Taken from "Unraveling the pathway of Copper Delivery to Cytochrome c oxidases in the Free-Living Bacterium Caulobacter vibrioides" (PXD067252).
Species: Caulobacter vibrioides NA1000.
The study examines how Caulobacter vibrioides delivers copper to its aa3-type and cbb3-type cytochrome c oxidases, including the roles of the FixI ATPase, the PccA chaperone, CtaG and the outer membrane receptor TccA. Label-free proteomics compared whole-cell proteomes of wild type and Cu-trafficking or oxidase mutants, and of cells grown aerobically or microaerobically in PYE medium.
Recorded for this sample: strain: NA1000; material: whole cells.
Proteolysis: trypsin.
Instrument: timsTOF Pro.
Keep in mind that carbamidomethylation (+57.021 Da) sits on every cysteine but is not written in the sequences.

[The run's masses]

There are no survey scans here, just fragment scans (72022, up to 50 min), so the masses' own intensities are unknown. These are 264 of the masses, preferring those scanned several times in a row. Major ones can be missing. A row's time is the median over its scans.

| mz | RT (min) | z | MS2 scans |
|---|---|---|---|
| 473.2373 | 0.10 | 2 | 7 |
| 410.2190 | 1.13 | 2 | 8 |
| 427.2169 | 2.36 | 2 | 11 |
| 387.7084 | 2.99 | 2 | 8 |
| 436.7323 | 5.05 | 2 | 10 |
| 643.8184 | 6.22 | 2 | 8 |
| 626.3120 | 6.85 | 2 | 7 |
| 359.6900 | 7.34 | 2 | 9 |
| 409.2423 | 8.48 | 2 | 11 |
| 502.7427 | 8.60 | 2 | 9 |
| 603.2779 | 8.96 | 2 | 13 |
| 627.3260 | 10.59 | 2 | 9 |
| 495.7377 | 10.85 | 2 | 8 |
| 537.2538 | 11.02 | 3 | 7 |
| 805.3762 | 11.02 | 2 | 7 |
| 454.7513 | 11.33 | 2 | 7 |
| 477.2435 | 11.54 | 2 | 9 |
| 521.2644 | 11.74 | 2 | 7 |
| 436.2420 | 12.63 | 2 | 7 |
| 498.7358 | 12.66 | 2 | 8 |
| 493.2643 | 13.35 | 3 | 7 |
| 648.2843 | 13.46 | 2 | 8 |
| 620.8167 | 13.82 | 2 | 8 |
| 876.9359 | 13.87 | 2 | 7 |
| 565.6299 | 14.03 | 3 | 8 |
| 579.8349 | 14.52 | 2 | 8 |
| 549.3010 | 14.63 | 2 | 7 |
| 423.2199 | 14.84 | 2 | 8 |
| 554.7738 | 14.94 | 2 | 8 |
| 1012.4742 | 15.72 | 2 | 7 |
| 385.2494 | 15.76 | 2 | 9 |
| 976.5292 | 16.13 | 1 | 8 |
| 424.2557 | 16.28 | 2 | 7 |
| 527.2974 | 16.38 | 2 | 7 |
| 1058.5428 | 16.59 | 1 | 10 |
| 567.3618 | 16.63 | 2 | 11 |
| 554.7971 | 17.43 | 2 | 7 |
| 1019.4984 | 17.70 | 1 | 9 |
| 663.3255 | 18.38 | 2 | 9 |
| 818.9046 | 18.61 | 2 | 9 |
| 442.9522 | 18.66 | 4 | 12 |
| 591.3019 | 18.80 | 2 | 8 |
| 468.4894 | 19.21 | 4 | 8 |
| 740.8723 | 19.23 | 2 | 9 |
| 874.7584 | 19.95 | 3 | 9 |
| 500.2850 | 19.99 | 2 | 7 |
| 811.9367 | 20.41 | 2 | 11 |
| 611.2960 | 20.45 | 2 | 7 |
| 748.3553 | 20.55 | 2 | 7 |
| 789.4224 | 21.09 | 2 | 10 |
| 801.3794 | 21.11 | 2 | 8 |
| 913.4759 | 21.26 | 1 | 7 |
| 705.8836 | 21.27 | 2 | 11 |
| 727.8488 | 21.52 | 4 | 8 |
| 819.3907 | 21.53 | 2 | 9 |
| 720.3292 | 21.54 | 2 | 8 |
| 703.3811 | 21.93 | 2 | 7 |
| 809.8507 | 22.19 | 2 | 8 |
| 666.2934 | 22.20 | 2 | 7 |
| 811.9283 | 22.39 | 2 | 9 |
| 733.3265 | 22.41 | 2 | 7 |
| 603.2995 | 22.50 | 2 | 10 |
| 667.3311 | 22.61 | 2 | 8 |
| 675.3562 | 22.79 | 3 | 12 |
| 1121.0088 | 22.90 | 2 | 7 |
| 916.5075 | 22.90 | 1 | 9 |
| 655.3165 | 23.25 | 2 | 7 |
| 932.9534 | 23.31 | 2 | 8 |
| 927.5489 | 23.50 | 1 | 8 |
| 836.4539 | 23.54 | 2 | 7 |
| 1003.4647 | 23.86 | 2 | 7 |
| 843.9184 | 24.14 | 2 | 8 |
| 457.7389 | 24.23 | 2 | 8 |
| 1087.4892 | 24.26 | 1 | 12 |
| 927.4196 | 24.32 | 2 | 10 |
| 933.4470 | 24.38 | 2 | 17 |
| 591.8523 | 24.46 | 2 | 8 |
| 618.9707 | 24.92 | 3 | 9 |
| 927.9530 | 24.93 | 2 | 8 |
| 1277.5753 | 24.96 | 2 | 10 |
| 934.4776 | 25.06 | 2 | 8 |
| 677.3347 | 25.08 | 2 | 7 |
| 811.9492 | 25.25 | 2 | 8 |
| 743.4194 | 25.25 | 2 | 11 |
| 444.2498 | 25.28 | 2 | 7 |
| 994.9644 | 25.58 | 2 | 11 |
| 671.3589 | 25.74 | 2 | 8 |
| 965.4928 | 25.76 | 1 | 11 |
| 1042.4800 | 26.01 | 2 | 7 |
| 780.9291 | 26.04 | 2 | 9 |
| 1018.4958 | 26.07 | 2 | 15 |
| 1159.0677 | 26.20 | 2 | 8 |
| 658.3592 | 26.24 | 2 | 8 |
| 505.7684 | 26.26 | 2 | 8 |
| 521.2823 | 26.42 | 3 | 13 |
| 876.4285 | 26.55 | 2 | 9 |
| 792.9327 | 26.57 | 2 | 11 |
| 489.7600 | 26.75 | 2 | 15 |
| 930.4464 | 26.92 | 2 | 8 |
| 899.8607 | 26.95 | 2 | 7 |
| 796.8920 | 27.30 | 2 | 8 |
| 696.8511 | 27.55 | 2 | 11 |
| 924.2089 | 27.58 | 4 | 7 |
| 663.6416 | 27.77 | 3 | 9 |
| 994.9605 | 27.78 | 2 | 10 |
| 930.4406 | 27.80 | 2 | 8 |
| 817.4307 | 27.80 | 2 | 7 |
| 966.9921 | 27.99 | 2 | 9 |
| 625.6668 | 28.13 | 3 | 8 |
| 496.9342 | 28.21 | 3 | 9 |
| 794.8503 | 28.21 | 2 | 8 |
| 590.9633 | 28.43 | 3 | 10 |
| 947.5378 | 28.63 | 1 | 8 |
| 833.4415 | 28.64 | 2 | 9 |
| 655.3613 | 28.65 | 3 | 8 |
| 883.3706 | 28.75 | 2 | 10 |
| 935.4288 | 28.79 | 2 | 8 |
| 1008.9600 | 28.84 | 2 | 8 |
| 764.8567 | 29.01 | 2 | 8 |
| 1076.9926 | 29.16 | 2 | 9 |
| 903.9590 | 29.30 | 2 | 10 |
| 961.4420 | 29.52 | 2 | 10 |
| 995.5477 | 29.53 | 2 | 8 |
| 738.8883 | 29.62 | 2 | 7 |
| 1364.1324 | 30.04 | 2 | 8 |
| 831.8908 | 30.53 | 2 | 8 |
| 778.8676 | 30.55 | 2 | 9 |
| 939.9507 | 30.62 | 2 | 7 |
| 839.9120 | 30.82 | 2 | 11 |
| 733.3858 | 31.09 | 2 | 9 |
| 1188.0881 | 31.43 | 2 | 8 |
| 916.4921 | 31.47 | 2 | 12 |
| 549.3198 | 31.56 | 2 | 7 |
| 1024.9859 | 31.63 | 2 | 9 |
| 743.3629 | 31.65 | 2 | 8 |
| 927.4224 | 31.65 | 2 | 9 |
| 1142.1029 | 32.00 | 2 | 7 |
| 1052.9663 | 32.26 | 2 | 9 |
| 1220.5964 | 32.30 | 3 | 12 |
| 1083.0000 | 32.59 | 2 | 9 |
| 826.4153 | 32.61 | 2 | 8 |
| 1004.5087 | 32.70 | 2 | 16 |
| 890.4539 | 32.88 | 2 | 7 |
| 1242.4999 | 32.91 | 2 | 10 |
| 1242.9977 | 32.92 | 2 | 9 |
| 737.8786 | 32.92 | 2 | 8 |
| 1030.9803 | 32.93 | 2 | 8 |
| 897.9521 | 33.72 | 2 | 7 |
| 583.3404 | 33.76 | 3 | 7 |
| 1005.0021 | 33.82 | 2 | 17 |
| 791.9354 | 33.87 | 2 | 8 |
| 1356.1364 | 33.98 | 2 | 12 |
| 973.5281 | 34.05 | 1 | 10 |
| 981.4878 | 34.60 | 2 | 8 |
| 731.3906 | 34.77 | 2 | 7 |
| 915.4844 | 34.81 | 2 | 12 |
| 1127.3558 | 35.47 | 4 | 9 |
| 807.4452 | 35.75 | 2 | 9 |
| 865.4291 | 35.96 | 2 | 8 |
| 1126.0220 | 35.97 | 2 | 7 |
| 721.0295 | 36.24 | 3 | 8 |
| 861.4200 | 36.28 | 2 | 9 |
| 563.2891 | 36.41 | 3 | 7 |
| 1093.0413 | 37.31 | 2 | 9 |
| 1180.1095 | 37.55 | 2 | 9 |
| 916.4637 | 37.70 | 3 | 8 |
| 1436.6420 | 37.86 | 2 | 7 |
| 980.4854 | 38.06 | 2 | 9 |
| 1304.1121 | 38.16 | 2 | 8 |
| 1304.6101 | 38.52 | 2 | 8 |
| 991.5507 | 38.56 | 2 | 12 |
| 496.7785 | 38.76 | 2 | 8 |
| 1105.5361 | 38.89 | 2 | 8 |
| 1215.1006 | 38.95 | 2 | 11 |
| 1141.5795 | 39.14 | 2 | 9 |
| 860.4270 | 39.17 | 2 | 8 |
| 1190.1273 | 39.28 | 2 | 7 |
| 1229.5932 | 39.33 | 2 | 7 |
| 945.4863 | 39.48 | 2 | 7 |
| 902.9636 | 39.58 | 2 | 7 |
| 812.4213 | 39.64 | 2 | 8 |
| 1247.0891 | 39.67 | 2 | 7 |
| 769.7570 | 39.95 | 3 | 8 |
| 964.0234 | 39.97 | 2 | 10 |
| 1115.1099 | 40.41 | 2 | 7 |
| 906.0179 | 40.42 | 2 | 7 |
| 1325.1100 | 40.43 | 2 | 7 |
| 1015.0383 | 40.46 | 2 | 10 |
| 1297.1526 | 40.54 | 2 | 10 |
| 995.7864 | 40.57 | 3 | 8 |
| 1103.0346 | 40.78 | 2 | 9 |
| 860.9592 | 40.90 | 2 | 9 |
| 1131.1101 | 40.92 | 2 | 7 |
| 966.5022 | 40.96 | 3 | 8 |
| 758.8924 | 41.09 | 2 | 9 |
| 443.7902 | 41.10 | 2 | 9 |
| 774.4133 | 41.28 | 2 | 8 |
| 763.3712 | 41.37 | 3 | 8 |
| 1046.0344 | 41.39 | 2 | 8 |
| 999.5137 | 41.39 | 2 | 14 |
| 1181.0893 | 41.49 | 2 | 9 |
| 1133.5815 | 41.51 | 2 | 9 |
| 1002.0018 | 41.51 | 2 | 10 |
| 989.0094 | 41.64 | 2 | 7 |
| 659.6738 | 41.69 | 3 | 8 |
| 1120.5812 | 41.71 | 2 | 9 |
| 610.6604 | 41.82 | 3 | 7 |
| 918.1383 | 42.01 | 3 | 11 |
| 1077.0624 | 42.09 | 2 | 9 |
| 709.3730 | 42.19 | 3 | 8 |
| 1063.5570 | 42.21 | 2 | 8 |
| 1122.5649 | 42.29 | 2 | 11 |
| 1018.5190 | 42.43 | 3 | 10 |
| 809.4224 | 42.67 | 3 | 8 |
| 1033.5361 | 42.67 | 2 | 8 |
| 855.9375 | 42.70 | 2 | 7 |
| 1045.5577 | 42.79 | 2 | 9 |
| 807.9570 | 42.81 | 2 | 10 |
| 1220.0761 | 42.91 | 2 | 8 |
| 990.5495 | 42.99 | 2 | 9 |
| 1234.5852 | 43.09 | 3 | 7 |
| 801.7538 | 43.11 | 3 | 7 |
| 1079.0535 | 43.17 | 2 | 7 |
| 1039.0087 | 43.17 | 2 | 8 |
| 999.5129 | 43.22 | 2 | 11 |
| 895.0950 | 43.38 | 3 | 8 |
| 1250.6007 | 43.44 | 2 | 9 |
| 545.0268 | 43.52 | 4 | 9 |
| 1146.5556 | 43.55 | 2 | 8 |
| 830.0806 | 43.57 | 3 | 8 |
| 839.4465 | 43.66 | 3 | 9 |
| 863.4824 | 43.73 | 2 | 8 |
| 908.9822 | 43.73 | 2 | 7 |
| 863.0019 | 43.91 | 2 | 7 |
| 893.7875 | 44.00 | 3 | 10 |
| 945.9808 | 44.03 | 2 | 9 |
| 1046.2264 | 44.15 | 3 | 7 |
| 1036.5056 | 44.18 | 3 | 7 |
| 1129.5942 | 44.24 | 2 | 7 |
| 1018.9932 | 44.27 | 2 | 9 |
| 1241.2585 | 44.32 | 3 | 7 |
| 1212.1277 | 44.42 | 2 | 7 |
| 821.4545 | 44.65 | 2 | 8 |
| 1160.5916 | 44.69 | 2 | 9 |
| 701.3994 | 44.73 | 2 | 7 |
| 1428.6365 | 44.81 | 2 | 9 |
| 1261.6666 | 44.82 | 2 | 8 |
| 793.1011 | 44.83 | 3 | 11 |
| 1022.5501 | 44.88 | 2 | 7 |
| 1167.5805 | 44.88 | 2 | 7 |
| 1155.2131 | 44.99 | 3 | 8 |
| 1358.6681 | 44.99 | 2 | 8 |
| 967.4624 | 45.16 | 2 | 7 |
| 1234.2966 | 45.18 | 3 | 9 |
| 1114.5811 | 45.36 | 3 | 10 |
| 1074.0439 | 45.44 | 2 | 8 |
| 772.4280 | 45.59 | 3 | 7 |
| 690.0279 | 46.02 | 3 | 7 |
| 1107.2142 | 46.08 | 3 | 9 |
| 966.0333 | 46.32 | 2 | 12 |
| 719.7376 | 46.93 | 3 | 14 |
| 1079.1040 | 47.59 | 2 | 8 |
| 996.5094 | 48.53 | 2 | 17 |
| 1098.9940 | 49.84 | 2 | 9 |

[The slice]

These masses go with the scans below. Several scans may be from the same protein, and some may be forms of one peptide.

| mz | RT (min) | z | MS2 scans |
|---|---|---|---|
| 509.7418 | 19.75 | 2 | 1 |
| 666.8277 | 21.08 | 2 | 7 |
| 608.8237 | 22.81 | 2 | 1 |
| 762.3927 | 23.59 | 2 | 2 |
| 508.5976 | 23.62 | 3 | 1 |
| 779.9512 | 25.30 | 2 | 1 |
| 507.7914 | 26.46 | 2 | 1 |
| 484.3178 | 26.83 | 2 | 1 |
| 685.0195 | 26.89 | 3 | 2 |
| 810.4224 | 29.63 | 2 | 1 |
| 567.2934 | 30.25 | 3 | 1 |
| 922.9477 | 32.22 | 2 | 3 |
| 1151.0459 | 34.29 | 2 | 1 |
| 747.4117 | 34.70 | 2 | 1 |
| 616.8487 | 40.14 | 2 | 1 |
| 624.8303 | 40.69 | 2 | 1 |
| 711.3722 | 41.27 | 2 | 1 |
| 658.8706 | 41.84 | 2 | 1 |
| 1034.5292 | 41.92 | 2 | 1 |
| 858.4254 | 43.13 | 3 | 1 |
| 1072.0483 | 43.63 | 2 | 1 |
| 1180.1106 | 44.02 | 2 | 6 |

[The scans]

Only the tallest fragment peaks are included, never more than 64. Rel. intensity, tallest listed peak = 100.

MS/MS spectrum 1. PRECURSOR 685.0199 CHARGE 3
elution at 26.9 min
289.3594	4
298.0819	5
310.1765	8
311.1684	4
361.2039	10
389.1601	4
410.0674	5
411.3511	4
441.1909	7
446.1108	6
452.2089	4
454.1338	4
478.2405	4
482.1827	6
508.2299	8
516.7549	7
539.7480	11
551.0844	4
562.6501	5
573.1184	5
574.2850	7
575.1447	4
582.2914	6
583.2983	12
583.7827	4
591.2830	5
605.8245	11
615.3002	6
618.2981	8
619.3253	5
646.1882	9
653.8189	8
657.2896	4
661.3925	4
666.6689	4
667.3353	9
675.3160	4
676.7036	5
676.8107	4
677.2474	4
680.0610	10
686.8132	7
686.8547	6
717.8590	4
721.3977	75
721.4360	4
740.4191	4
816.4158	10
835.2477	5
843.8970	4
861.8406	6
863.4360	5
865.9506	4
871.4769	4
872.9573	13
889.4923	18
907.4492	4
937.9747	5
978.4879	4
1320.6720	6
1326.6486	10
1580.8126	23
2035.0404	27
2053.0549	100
Possible identities:
1. RPLPAGEPAPNHTLEYYK (strong, 90%)
From: Xylan alpha-1,2-glucuronidase (CCNA_02902, A0A0H3CDD7)
Assignments:
mz,ion
310.1765,y2
816.4158,y6
618.2981,y10^2
843.8970,y15^2
721.3977,b7
361.2039,b7^2
889.4923,b9
619.3253,b12^2
1580.8126,b15
574.2850,y9-NH3^2
871.4769,b9-H2O
1320.6720,b13-H2O
863.4360,b16-H2O^2
2053.0549,prec

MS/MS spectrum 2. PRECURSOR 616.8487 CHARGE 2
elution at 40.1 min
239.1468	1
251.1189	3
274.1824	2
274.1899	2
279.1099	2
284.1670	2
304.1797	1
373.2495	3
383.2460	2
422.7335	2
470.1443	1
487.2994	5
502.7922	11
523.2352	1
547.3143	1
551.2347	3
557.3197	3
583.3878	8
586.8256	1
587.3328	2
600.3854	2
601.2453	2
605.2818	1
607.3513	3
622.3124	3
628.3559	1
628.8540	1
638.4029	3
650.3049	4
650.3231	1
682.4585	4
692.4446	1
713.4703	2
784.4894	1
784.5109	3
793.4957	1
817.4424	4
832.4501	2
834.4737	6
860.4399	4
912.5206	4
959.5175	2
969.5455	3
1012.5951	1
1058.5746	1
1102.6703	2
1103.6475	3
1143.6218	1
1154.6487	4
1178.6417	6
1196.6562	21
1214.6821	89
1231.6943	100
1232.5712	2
Possible identities: unassigned

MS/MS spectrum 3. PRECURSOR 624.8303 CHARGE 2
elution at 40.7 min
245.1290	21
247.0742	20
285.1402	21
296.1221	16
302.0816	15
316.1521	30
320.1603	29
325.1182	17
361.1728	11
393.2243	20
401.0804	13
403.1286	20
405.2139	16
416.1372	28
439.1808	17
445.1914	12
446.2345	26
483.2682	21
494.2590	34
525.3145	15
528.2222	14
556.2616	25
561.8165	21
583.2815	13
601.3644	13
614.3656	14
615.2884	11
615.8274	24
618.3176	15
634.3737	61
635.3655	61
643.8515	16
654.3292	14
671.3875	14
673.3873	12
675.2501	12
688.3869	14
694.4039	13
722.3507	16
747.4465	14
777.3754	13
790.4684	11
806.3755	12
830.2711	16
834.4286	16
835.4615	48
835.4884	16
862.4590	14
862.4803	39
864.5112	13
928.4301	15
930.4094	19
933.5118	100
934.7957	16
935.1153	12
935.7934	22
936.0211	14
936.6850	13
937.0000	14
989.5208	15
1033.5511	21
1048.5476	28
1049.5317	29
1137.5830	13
Possible identities:
1. SLDADLGLAFAR (very strong, 99%)
From: ATP-dependent helicase hrpB (CCNA_01243, A0A0H3C8Z1)
Assignments:
mz,ion
393.2243,y3
634.3737,y6
747.4465,y7
862.4803,y8
933.5118,y9
1048.5476,y10
316.1521,b3
615.2884,b6
615.8274,prec-H2O^2

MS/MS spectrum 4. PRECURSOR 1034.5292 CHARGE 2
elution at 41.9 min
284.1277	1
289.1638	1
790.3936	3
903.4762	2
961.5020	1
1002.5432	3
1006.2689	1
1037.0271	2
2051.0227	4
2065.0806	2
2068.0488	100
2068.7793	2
Possible identities:
1. SGTIQDVEHVVILMQENR (weak, 60%)
2. anything else (weak, 40%)
From: phospholipase C (CCNA_03126, A0A0H3CCF7), if the peptide is right
Assignments:
mz,ion
289.1638,y2
790.3936,y6
903.4762,y7
1002.5432,y8
2068.0488,prec

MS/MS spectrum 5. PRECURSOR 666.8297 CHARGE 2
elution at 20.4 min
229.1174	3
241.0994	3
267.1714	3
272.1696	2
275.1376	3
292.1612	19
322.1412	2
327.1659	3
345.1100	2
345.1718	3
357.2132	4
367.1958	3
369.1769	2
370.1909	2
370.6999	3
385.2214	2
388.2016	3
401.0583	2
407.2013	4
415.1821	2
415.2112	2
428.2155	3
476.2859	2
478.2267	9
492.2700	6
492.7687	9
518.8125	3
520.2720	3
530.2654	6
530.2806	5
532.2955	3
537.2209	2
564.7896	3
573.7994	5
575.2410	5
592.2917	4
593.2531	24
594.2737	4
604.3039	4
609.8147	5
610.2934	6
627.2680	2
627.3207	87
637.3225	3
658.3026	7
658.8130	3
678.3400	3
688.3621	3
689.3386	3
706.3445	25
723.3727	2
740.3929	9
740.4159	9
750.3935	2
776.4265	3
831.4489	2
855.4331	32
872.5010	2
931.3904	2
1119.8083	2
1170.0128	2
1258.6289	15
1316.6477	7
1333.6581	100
Possible identities:
1. DAYKDLPGSNPR (very strong, 99%)
From: phospholipase C (CCNA_03126, A0A0H3CCF7)
Assignments:
mz,ion
272.1696,y2
530.2654,y5
627.3207,y6
740.4159,y7
370.6999,y7^2
855.4331,y8
428.2155,y8^2
492.2700,y9^2
573.7994,y10^2
478.2267,b4
593.2531,b5
706.3445,b6
610.2934,y6-NH3
723.3727,y7-NH3
564.7896,y10-H2O^2
575.2410,b5-H2O
322.1412,a3
678.3400,a6
229.1174,int DL
357.2132,int KDL
520.2720,int YKDL

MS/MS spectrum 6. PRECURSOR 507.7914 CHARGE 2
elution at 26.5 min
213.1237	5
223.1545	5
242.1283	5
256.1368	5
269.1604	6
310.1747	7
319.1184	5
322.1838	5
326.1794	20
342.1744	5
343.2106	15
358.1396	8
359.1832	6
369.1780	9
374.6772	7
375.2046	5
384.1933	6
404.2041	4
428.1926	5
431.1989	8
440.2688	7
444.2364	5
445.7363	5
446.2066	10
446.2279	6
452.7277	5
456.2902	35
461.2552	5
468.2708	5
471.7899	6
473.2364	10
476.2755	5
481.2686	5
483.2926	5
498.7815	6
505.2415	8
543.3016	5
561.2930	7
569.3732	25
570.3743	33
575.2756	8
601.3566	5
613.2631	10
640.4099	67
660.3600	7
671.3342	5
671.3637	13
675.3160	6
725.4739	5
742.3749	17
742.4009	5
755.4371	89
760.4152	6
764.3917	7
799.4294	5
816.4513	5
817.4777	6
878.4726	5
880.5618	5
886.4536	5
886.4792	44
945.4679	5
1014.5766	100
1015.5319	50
Possible identities:
1. KMDALLPAR (very strong, 99%)
From: ATP-dependent helicase hrpB (CCNA_01243, A0A0H3C8Z1)
Assignments:
mz,ion
343.2106,y3
456.2902,y4
569.3732,y5
640.4099,y6
755.4371,y7
886.4792,y8
446.2066,b4
326.1794,y3-NH3
242.1283,b2-H2O
358.1396,b3-NH3
428.1926,b4-H2O
498.7815,prec-H2O^2
1014.5766,prec

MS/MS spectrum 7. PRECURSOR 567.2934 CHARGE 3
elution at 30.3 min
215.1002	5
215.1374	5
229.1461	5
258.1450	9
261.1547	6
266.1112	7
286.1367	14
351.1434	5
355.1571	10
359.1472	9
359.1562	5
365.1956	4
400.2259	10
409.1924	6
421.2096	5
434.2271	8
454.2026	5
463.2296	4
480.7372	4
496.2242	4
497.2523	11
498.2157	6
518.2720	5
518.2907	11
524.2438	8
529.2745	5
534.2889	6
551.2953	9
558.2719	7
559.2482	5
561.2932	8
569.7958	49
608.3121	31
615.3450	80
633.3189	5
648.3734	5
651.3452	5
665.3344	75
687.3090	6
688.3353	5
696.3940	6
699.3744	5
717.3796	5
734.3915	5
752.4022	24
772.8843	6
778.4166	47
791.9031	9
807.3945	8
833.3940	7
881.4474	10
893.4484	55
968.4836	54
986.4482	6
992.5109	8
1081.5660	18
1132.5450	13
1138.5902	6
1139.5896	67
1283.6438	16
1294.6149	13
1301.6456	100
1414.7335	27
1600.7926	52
Possible identities:
1. VGELYGLSEHPSVAGGK (very strong, 99%)
From: ATP-dependent helicase hrpB (CCNA_01243, A0A0H3C8Z1)
Assignments:
mz,ion
261.1547,y3
518.2907,y6
615.3450,y7
752.4022,y8
881.4474,y9
968.4836,y10
1081.5660,y11
1138.5902,y12
569.7958,y12^2
1301.6456,y13
1414.7335,y14
1600.7926,y16
286.1367,b3
734.3915,y8-H2O
1283.6438,y13-H2O
791.9031,y16-H2O^2
258.1450,a3
561.2932,prec-H2O^3
421.2096,int YGLS

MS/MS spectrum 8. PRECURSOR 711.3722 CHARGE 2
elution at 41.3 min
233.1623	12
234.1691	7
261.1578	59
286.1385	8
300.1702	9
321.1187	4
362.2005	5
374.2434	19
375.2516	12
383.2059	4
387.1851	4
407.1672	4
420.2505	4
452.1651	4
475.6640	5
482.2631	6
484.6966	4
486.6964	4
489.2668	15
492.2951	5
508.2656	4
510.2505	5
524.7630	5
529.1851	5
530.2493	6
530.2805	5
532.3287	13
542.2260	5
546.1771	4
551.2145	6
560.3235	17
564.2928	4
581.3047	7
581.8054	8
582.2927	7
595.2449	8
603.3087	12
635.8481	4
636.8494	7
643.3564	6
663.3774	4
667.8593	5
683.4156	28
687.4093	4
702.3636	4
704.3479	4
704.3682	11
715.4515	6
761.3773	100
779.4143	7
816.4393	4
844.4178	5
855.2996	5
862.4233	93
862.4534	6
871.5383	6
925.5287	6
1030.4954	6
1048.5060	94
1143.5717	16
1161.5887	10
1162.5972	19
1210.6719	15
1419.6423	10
Possible identities:
1. LFLWTGTNDGLGK (very strong, 99%)
From: phospholipase C (CCNA_03126, A0A0H3CCF7)
Assignments:
mz,ion
489.2668,y5
603.3087,y6
704.3479,y7
761.3773,y8
862.4233,y9
524.7630,y10^2
1161.5887,y11
581.3047,y11^2
261.1578,b2
374.2434,b3
560.3235,b4
1048.5060,b9
844.4178,y9-H2O
1143.5717,y11-H2O
643.3564,b5-H2O
1030.4954,b9-H2O
233.1623,a2
532.3287,a4
702.3636,prec-H2O^2
286.1385,int DGL
300.1702,int LW
581.8054,y11^2 iso1

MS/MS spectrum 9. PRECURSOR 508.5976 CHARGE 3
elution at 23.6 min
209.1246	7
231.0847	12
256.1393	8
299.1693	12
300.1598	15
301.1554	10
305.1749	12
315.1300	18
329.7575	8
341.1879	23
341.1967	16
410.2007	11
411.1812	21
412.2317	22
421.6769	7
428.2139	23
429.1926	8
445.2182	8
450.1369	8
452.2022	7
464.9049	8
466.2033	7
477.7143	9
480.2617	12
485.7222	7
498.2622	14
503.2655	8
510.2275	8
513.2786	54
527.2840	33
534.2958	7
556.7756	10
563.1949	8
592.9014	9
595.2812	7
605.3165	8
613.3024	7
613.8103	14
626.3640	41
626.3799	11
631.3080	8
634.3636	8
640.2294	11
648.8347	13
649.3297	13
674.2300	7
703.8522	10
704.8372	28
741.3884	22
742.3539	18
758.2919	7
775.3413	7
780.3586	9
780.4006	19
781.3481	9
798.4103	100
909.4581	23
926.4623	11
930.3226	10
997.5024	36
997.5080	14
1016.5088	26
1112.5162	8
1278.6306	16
Possible identities:
1. VQALDAQGDLTAHGK (very strong, 99%)
From: ATP-dependent helicase hrpB (CCNA_01243, A0A0H3C8Z1)
Assignments:
mz,ion
341.1967,y3
412.2317,y4
513.2786,y5
626.3640,y6
741.3884,y7
798.4103,y8
926.4623,y9
997.5080,y10
1112.5162,y11
556.7756,y11^2
613.3024,y12^2
648.8347,y13^2
299.1693,b3
527.2840,b5
305.1749,y6-NH3^2
780.4006,y8-H2O
909.4581,y9-NH3
1278.6306,y13-H2O
703.8522,y14-H2O^2
315.1300,int DAQ
428.2139,int QALD

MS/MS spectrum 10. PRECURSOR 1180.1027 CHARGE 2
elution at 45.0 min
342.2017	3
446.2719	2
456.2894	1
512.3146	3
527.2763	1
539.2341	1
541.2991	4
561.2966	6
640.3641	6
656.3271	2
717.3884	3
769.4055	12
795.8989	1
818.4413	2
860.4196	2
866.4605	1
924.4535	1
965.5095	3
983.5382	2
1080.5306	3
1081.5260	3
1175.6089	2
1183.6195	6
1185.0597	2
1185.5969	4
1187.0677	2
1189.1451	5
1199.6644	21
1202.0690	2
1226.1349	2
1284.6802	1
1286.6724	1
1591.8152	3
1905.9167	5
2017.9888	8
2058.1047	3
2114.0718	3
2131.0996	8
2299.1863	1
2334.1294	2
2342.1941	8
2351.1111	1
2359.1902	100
Possible identities:
1. VEILGQEPWQVDFTGVDTVAR (very strong, 99%)
From: phospholipase C (CCNA_03126, A0A0H3CCF7)
Assignments:
mz,ion
446.2719,y4
561.2966,y5
717.3884,y7
818.4413,y8
965.5095,y9
1080.5306,y10
795.8989,y14^2
860.4196,y15^2
924.4535,y16^2
2017.9888,y18
2131.0996,y19
342.2017,b3
512.3146,b5
640.3641,b6
769.4055,b7
866.4605,b8
2114.0718,b19
2359.1902,prec
1081.5260,y10 iso1

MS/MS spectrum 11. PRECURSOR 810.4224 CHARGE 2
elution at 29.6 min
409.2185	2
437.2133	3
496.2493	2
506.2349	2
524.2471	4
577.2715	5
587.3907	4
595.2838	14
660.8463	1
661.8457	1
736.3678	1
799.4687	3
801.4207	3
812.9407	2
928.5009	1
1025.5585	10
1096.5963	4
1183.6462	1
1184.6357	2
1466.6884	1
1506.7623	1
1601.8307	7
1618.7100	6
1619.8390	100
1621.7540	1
Possible identities:
1. IGEHSAPEPDLTVVR (very strong, 99%)
From: PD-(D/E)xK nuclease protein (CCNA_03008, A0A0H3CAI3)
Assignments:
mz,ion
587.3907,y5
799.4687,y7
928.5009,y8
1025.5585,y9
1096.5963,y10
1183.6462,y11
660.8463,y12^2
1506.7623,y14
437.2133,b4
524.2471,b5
595.2838,b6
506.2349,b5-H2O
577.2715,b6-H2O
409.2185,a4
496.2493,a5
801.4207,prec-H2O^2
1619.8390,prec

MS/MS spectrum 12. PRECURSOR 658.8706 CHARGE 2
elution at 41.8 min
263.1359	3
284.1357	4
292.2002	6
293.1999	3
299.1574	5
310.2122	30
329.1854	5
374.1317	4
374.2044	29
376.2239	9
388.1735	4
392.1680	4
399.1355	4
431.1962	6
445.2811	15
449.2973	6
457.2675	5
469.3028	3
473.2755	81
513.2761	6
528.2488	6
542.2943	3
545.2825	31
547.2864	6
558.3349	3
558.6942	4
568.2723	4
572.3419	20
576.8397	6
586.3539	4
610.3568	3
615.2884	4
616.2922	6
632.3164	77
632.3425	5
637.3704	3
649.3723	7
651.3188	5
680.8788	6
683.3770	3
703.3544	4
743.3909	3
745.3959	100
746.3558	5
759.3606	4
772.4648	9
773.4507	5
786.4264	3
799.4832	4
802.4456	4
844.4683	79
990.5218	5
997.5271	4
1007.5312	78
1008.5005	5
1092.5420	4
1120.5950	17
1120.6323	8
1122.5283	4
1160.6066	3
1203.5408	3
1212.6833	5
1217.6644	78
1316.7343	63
Possible identities:
1. VPLYVISPWSR (very strong, 99%)
From: phospholipase C (CCNA_03126, A0A0H3CCF7)
Assignments:
mz,ion
545.2825,y4
632.3164,y5
745.3959,y6
844.4683,y7
1007.5312,y8
1217.6644,y10
310.2122,b3
473.2755,b4
572.3419,b5
772.4648,b7
528.2488,y4-NH3
615.2884,y5-NH3
292.2002,b3-H2O
445.2811,a4
1316.7343,prec
374.2044,int PLY
376.2239,int LYV

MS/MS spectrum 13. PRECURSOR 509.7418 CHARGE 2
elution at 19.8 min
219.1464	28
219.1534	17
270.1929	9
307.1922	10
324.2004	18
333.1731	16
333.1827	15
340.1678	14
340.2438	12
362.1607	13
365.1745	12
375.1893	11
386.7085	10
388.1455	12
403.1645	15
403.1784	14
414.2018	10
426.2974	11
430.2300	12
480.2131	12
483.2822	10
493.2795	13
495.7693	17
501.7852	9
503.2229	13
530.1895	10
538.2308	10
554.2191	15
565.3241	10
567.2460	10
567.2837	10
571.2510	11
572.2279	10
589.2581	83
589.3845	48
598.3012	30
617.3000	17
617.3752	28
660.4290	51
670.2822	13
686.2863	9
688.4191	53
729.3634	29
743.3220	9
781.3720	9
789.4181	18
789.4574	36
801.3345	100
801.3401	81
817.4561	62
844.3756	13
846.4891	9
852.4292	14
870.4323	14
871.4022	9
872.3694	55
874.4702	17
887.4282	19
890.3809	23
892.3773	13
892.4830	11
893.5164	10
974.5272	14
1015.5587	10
Possible identities:
1. MDRWPDAK (very strong, 99%)
From: phospholipase C (CCNA_03126, A0A0H3CCF7)
Assignments:
mz,ion
333.1731,y3
430.2300,y4
386.7085,y6^2
887.4282,y7
403.1784,b3
589.2581,b4
801.3345,b6
872.3694,b7
598.3012,y5-H2O
571.2510,b4-H2O
572.2279,b4-NH3
844.3756,a7

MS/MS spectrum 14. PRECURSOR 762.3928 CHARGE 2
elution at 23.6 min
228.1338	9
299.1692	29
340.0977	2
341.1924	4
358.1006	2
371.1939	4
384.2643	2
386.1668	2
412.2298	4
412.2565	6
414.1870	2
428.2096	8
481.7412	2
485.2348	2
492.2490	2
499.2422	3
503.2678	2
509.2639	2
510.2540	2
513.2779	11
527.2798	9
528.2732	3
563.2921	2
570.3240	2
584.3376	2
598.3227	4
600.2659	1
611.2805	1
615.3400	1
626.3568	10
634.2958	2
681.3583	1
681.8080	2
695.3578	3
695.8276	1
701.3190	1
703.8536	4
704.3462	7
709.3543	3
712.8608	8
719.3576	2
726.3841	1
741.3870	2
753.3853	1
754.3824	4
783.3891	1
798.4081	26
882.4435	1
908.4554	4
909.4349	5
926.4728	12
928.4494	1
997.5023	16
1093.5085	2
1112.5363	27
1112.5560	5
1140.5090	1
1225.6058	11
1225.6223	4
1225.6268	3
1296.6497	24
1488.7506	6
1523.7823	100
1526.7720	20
Same neutral mass as scan 9, at another charge and at about the same time. Recurring here: scan 9's y4, y5, y6, y7, y8, y9, y10 and y11.
Possible identities:
1. VQALDAQGDLTAHGK (very strong, 99%)
From: ATP-dependent helicase hrpB (CCNA_01243, A0A0H3C8Z1)
Assignments:
mz,ion
341.1924,y3
412.2298,y4
513.2779,y5
626.3568,y6
741.3870,y7
371.1939,y7^2
798.4081,y8
926.4728,y9
997.5023,y10
1112.5363,y11
1225.6223,y12
1296.6497,y13
712.8608,y14^2
228.1338,b2
299.1692,b3
412.2565,b4
527.2798,b5
598.3227,b6
726.3841,b7
783.3891,b8
1112.5560,b11
908.4554,y9-H2O
909.4349,y9-NH3
703.8536,y14-H2O^2
704.3462,y14-NH3^2
509.2639,b5-H2O
510.2540,b5-NH3
709.3543,b7-NH3
570.3240,a6
753.3853,prec-H2O^2
1523.7823,prec
428.2096,int QALD

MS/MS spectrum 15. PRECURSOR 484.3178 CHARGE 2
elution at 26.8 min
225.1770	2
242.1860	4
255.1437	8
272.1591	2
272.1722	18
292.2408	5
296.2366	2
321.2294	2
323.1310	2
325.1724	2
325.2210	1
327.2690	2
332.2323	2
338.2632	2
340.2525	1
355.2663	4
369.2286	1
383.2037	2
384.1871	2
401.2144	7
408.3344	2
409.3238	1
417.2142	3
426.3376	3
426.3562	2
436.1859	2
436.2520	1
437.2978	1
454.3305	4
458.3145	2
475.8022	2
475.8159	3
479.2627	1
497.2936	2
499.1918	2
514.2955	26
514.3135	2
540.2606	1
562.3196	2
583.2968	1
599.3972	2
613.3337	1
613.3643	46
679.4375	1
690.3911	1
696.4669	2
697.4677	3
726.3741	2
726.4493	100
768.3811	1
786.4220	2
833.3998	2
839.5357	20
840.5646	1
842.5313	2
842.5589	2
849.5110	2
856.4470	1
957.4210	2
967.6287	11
Possible identities:
1. KIIVLEPR (very strong, 99%)
From: ATP-dependent helicase hrpB (CCNA_01243, A0A0H3C8Z1)
Assignments:
mz,ion
272.1722,y2
401.2144,y3
514.2955,y4
613.3643,y5
726.4493,y6
839.5357,y7
242.1860,b2
355.2663,b3
454.3305,b4
696.4669,b6
255.1437,y2-NH3
383.2037,y3-H2O
384.1871,y3-NH3
679.4375,b6-NH3
327.2690,a3
475.8022,prec-NH3^2
967.6287,prec

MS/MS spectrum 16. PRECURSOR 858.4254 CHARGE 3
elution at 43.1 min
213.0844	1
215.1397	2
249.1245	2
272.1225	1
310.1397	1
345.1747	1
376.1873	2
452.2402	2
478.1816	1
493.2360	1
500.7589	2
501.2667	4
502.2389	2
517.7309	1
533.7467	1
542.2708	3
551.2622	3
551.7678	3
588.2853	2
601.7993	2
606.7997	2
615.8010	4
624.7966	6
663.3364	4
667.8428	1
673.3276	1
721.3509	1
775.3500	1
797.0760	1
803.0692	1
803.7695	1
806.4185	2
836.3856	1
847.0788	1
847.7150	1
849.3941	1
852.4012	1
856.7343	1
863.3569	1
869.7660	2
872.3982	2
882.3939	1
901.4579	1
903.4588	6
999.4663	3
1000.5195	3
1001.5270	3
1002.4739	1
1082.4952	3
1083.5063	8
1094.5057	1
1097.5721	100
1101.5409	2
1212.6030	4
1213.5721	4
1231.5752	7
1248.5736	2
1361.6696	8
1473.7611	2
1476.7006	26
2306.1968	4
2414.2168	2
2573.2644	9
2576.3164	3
Possible identities:
1. WGTKDPSDLTFLDPPPAAAFAEAR (strong, 90%)
From: ATP-dependent helicase hrpB (CCNA_01243, A0A0H3C8Z1)
Assignments:
mz,ion
806.4185,y8
903.4588,y9
452.2402,y9^2
1000.5195,y10
500.7589,y10^2
1097.5721,y11
1212.6030,y12
606.7997,y12^2
663.3364,y13^2
901.4579,y17^2
588.2853,b5
1101.5409,b10
551.2622,b10^2
1248.5736,b11
624.7966,b11^2
1361.6696,b12
1476.7006,b13
1083.5063,b10-H2O
1231.5752,b11-NH3
615.8010,b11-H2O^2
2573.2644,prec
213.0844,int DP
215.1397,int LT
249.1245,int TF
272.1225,int AEA
310.1397,int DPP
345.1747,int TKD
376.1873,int FLD
551.7678,b10^2 iso1
1001.5270,y10 iso1

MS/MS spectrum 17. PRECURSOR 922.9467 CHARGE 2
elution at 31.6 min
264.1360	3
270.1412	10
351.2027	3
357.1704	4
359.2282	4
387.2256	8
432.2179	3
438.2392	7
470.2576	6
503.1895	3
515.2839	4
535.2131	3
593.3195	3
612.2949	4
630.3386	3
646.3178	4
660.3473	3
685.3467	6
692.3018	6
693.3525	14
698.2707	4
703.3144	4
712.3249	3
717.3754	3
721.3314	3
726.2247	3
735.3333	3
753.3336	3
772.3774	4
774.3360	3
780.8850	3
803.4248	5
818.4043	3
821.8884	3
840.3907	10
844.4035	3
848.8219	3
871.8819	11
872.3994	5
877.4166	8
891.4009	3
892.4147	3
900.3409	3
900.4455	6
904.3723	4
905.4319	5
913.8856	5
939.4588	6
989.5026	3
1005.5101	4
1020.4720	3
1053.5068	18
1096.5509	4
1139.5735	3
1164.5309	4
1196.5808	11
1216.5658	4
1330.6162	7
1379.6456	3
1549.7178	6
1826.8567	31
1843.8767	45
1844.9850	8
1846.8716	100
Possible identities:
1. VSTVQNYNVM[Oxidation]TSNLMK (strong, 90%)
From: Flagellar hook-associated protein FlgL (flgL, A0A0H3C873)
Assignments:
mz,ion
693.3525,y6
840.3907,y7
939.4588,y8
1053.5068,y9
1216.5658,y10
1330.6162,y11
387.2256,b4
515.2839,b5
1005.5101,b9
989.5026,y9-CH4SO
721.3314,y12-NH3^2
270.1412,b3-H2O
612.2949,b6-NH3
1549.7178,b14-H2O
359.2282,a4

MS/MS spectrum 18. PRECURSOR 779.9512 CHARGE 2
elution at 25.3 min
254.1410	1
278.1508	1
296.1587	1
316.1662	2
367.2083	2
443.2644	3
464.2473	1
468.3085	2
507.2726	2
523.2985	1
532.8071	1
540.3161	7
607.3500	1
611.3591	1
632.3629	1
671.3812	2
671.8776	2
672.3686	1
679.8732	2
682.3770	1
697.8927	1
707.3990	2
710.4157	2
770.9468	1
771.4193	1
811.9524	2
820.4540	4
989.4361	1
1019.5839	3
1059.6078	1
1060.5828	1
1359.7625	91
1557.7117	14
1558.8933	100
Possible identities:
1. AKPPTPASVVAPPQAK (very strong, 99%)
From: phospholipase C (CCNA_03126, A0A0H3CCF7)
Assignments:
mz,ion
443.2644,y4
540.3161,y5
611.3591,y6
710.4157,y7
532.8071,y11^2
1359.7625,y14
1019.5839,b11
607.3500,b13^2
671.3812,b14^2
671.8776,y14-NH3^2
697.8927,b15-H2O^2
770.9468,prec-H2O^2
1558.8933,prec
278.1508,int PPT-H2O
296.1587,int PPT
464.2473,int PPTPA

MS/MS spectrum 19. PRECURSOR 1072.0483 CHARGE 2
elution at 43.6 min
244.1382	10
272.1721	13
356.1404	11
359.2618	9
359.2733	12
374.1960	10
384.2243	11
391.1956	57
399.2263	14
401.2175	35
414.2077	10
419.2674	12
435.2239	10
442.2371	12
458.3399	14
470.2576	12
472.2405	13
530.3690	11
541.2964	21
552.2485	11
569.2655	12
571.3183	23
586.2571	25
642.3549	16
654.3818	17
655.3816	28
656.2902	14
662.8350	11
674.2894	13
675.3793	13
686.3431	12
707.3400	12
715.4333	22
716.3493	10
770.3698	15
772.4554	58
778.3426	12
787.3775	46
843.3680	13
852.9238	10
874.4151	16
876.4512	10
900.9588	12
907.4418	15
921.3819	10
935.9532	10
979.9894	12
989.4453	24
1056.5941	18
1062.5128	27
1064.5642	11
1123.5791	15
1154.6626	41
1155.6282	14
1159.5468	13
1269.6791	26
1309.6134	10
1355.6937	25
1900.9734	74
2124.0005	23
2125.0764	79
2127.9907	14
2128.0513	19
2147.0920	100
Possible identities:
1. IETGADSISDPWVGGEAVLKV (very strong, 99%)
From: phospholipase C (CCNA_03126, A0A0H3CCF7)
Assignments:
mz,ion
359.2618,y3
458.3399,y4
715.4333,y7
772.4554,y8
1154.6626,y11
1269.6791,y12
1900.9734,y19
472.2405,b5
674.2894,b7
787.3775,b8
874.4151,b9
989.4453,b10
569.2655,b6-H2O
656.2902,b7-H2O

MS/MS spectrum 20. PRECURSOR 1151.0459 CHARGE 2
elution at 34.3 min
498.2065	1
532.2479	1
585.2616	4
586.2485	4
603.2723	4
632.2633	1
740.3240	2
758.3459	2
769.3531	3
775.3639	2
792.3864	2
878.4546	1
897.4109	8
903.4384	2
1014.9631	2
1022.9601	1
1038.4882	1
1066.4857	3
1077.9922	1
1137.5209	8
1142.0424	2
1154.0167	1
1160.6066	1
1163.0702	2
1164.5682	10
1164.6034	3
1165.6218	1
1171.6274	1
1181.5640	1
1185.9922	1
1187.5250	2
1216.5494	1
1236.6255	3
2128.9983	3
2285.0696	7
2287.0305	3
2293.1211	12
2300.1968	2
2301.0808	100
Possible identities:
1. TATGSNATAQYAPAVGACYADLK (strong, 90%)
From: Xylan alpha-1,2-glucuronidase (CCNA_02902, A0A0H3CDD7)
Assignments:
mz,ion
769.3531,y6
897.4109,y8
1164.5682,y11
2128.9983,y21
603.2723,b7
775.3639,b9
1066.4857,b11
1137.5209,b12
585.2616,b7-H2O
586.2485,b7-NH3
1216.5494,b13-H2O
1038.4882,a11
1142.0424,prec-H2O^2
2301.0808,prec

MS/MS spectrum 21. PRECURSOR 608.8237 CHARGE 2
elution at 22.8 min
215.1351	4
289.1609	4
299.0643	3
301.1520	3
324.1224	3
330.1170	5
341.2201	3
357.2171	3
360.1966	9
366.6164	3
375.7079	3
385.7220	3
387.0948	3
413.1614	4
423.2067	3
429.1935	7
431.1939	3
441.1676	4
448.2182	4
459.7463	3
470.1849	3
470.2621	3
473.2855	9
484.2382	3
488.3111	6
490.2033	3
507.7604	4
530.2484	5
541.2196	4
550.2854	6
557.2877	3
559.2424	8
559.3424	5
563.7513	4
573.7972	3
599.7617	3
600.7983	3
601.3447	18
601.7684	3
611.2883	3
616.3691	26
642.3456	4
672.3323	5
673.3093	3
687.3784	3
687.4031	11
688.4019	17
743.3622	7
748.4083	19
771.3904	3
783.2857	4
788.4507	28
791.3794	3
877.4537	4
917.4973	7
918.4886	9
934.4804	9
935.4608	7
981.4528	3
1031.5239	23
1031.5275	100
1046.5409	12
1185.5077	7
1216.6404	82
Possible identities:
1. GKPGEFQLAGGR (very strong, 99%)
From: ATP-dependent helicase hrpB (CCNA_01243, A0A0H3C8Z1)
Assignments:
mz,ion
289.1609,y3
360.1966,y4
473.2855,y5
601.3447,y6
748.4083,y7
877.4537,y8
934.4804,y9
1031.5275,y10
507.7604,y10-NH3^2
1216.6404,prec
431.1939,int PGEF
672.3323,int PGEFQL

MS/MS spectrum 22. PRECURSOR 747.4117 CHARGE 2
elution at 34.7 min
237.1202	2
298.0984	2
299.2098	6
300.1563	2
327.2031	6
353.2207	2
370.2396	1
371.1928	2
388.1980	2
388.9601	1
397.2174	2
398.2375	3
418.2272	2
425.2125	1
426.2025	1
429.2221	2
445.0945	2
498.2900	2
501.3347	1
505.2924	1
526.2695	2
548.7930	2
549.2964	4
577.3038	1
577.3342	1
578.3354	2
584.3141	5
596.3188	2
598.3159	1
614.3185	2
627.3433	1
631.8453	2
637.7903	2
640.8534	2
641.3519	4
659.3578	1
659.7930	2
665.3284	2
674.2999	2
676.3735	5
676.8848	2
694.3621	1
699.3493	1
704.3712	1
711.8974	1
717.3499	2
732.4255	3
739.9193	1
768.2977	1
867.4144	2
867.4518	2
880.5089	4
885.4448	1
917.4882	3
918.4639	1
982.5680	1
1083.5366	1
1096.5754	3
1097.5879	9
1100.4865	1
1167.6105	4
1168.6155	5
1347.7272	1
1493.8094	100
Possible identities:
1. AAALADTFRPYGIK (very strong, 99%)
From: Xylan alpha-1,2-glucuronidase (CCNA_02902, A0A0H3CDD7)
Assignments:
mz,ion
577.3342,y5
880.5089,y7
1096.5754,y9
548.7930,y9^2
1167.6105,y10
584.3141,y10^2
640.8534,y11^2
676.3735,y12^2
711.8974,y13^2
327.2031,b4
398.2375,b5
614.3185,b7
917.4882,b9
1347.7272,b13
299.2098,y3-H2O
631.8453,y11-H2O^2
1493.8094,prec
1168.6155,y10 iso1

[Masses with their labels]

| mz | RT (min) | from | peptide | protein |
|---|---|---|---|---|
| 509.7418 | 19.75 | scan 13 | MDRWPDAK | phospholipase C (A0A0H3CCF7) |
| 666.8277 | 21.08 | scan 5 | DAYKDLPGSNPR | phospholipase C (A0A0H3CCF7) |
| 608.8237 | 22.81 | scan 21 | GKPGEFQLAGGR | ATP-dependent helicase hrpB (A0A0H3C8Z1) |
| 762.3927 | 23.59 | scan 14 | VQALDAQGDLTAHGK | ATP-dependent helicase hrpB (A0A0H3C8Z1) |
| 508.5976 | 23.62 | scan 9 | VQALDAQGDLTAHGK | ATP-dependent helicase hrpB (A0A0H3C8Z1) |
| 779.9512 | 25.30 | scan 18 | AKPPTPASVVAPPQAK | phospholipase C (A0A0H3CCF7) |
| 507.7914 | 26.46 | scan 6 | KMDALLPAR | ATP-dependent helicase hrpB (A0A0H3C8Z1) |
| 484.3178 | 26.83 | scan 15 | KIIVLEPR | ATP-dependent helicase hrpB (A0A0H3C8Z1) |
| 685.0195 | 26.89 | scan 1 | RPLPAGEPAPNHTLEYYK | Xylan alpha-1,2-glucuronidase (A0A0H3CDD7) |
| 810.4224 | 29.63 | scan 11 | IGEHSAPEPDLTVVR | PD-(D/E)xK nuclease protein (A0A0H3CAI3) |
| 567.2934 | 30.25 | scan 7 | VGELYGLSEHPSVAGGK | ATP-dependent helicase hrpB (A0A0H3C8Z1) |
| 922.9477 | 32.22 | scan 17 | VSTVQNYNVM[Oxidation]TSNLMK | flgL |
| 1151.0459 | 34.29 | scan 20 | TATGSNATAQYAPAVGACYADLK | Xylan alpha-1,2-glucuronidase (A0A0H3CDD7) |
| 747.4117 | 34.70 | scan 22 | AAALADTFRPYGIK | Xylan alpha-1,2-glucuronidase (A0A0H3CDD7) |
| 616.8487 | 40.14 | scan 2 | unassigned | - |
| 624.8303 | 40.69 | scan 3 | SLDADLGLAFAR | ATP-dependent helicase hrpB (A0A0H3C8Z1) |
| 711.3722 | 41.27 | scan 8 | LFLWTGTNDGLGK | phospholipase C (A0A0H3CCF7) |
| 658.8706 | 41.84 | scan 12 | VPLYVISPWSR | phospholipase C (A0A0H3CCF7) |
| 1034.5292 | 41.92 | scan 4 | SGTIQDVEHVVILMQENR (uncertain) | phospholipase C (A0A0H3CCF7), if the peptide is right |
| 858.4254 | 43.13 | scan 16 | WGTKDPSDLTFLDPPPAAAFAEAR | ATP-dependent helicase hrpB (A0A0H3C8Z1) |
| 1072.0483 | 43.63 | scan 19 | IETGADSISDPWVGGEAVLKV | phospholipase C (A0A0H3CCF7) |
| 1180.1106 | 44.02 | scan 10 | VEILGQEPWQVDFTGVDTVAR | phospholipase C (A0A0H3CCF7) |

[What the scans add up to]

- Scans 1, 20 and 22: 3 peptides of Xylan alpha-1,2-glucuronidase (CCNA_02902, A0A0H3CDD7). These scans cover residues 235-248, 572-594 and 684-701 of its 711 residues.
- Scans 3, 6, 7, 9, 14, 15, 16 and 21: 7 peptides of ATP-dependent helicase hrpB (CCNA_01243, A0A0H3C8Z1). These scans cover residues 59-66, 138-149, 377-400, 406-420, 523-534, 711-719 and 744-760 of its 823 residues.
- Scans 5, 8, 10, 12, 13, 18 and 19: 7 peptides of phospholipase C (CCNA_03126, A0A0H3CCF7). These scans cover residues 131-138, 180-192, 254-265, 402-412, 485-500, 617-637 and 666-686 of its 686 residues. Scan 4 may belong here too.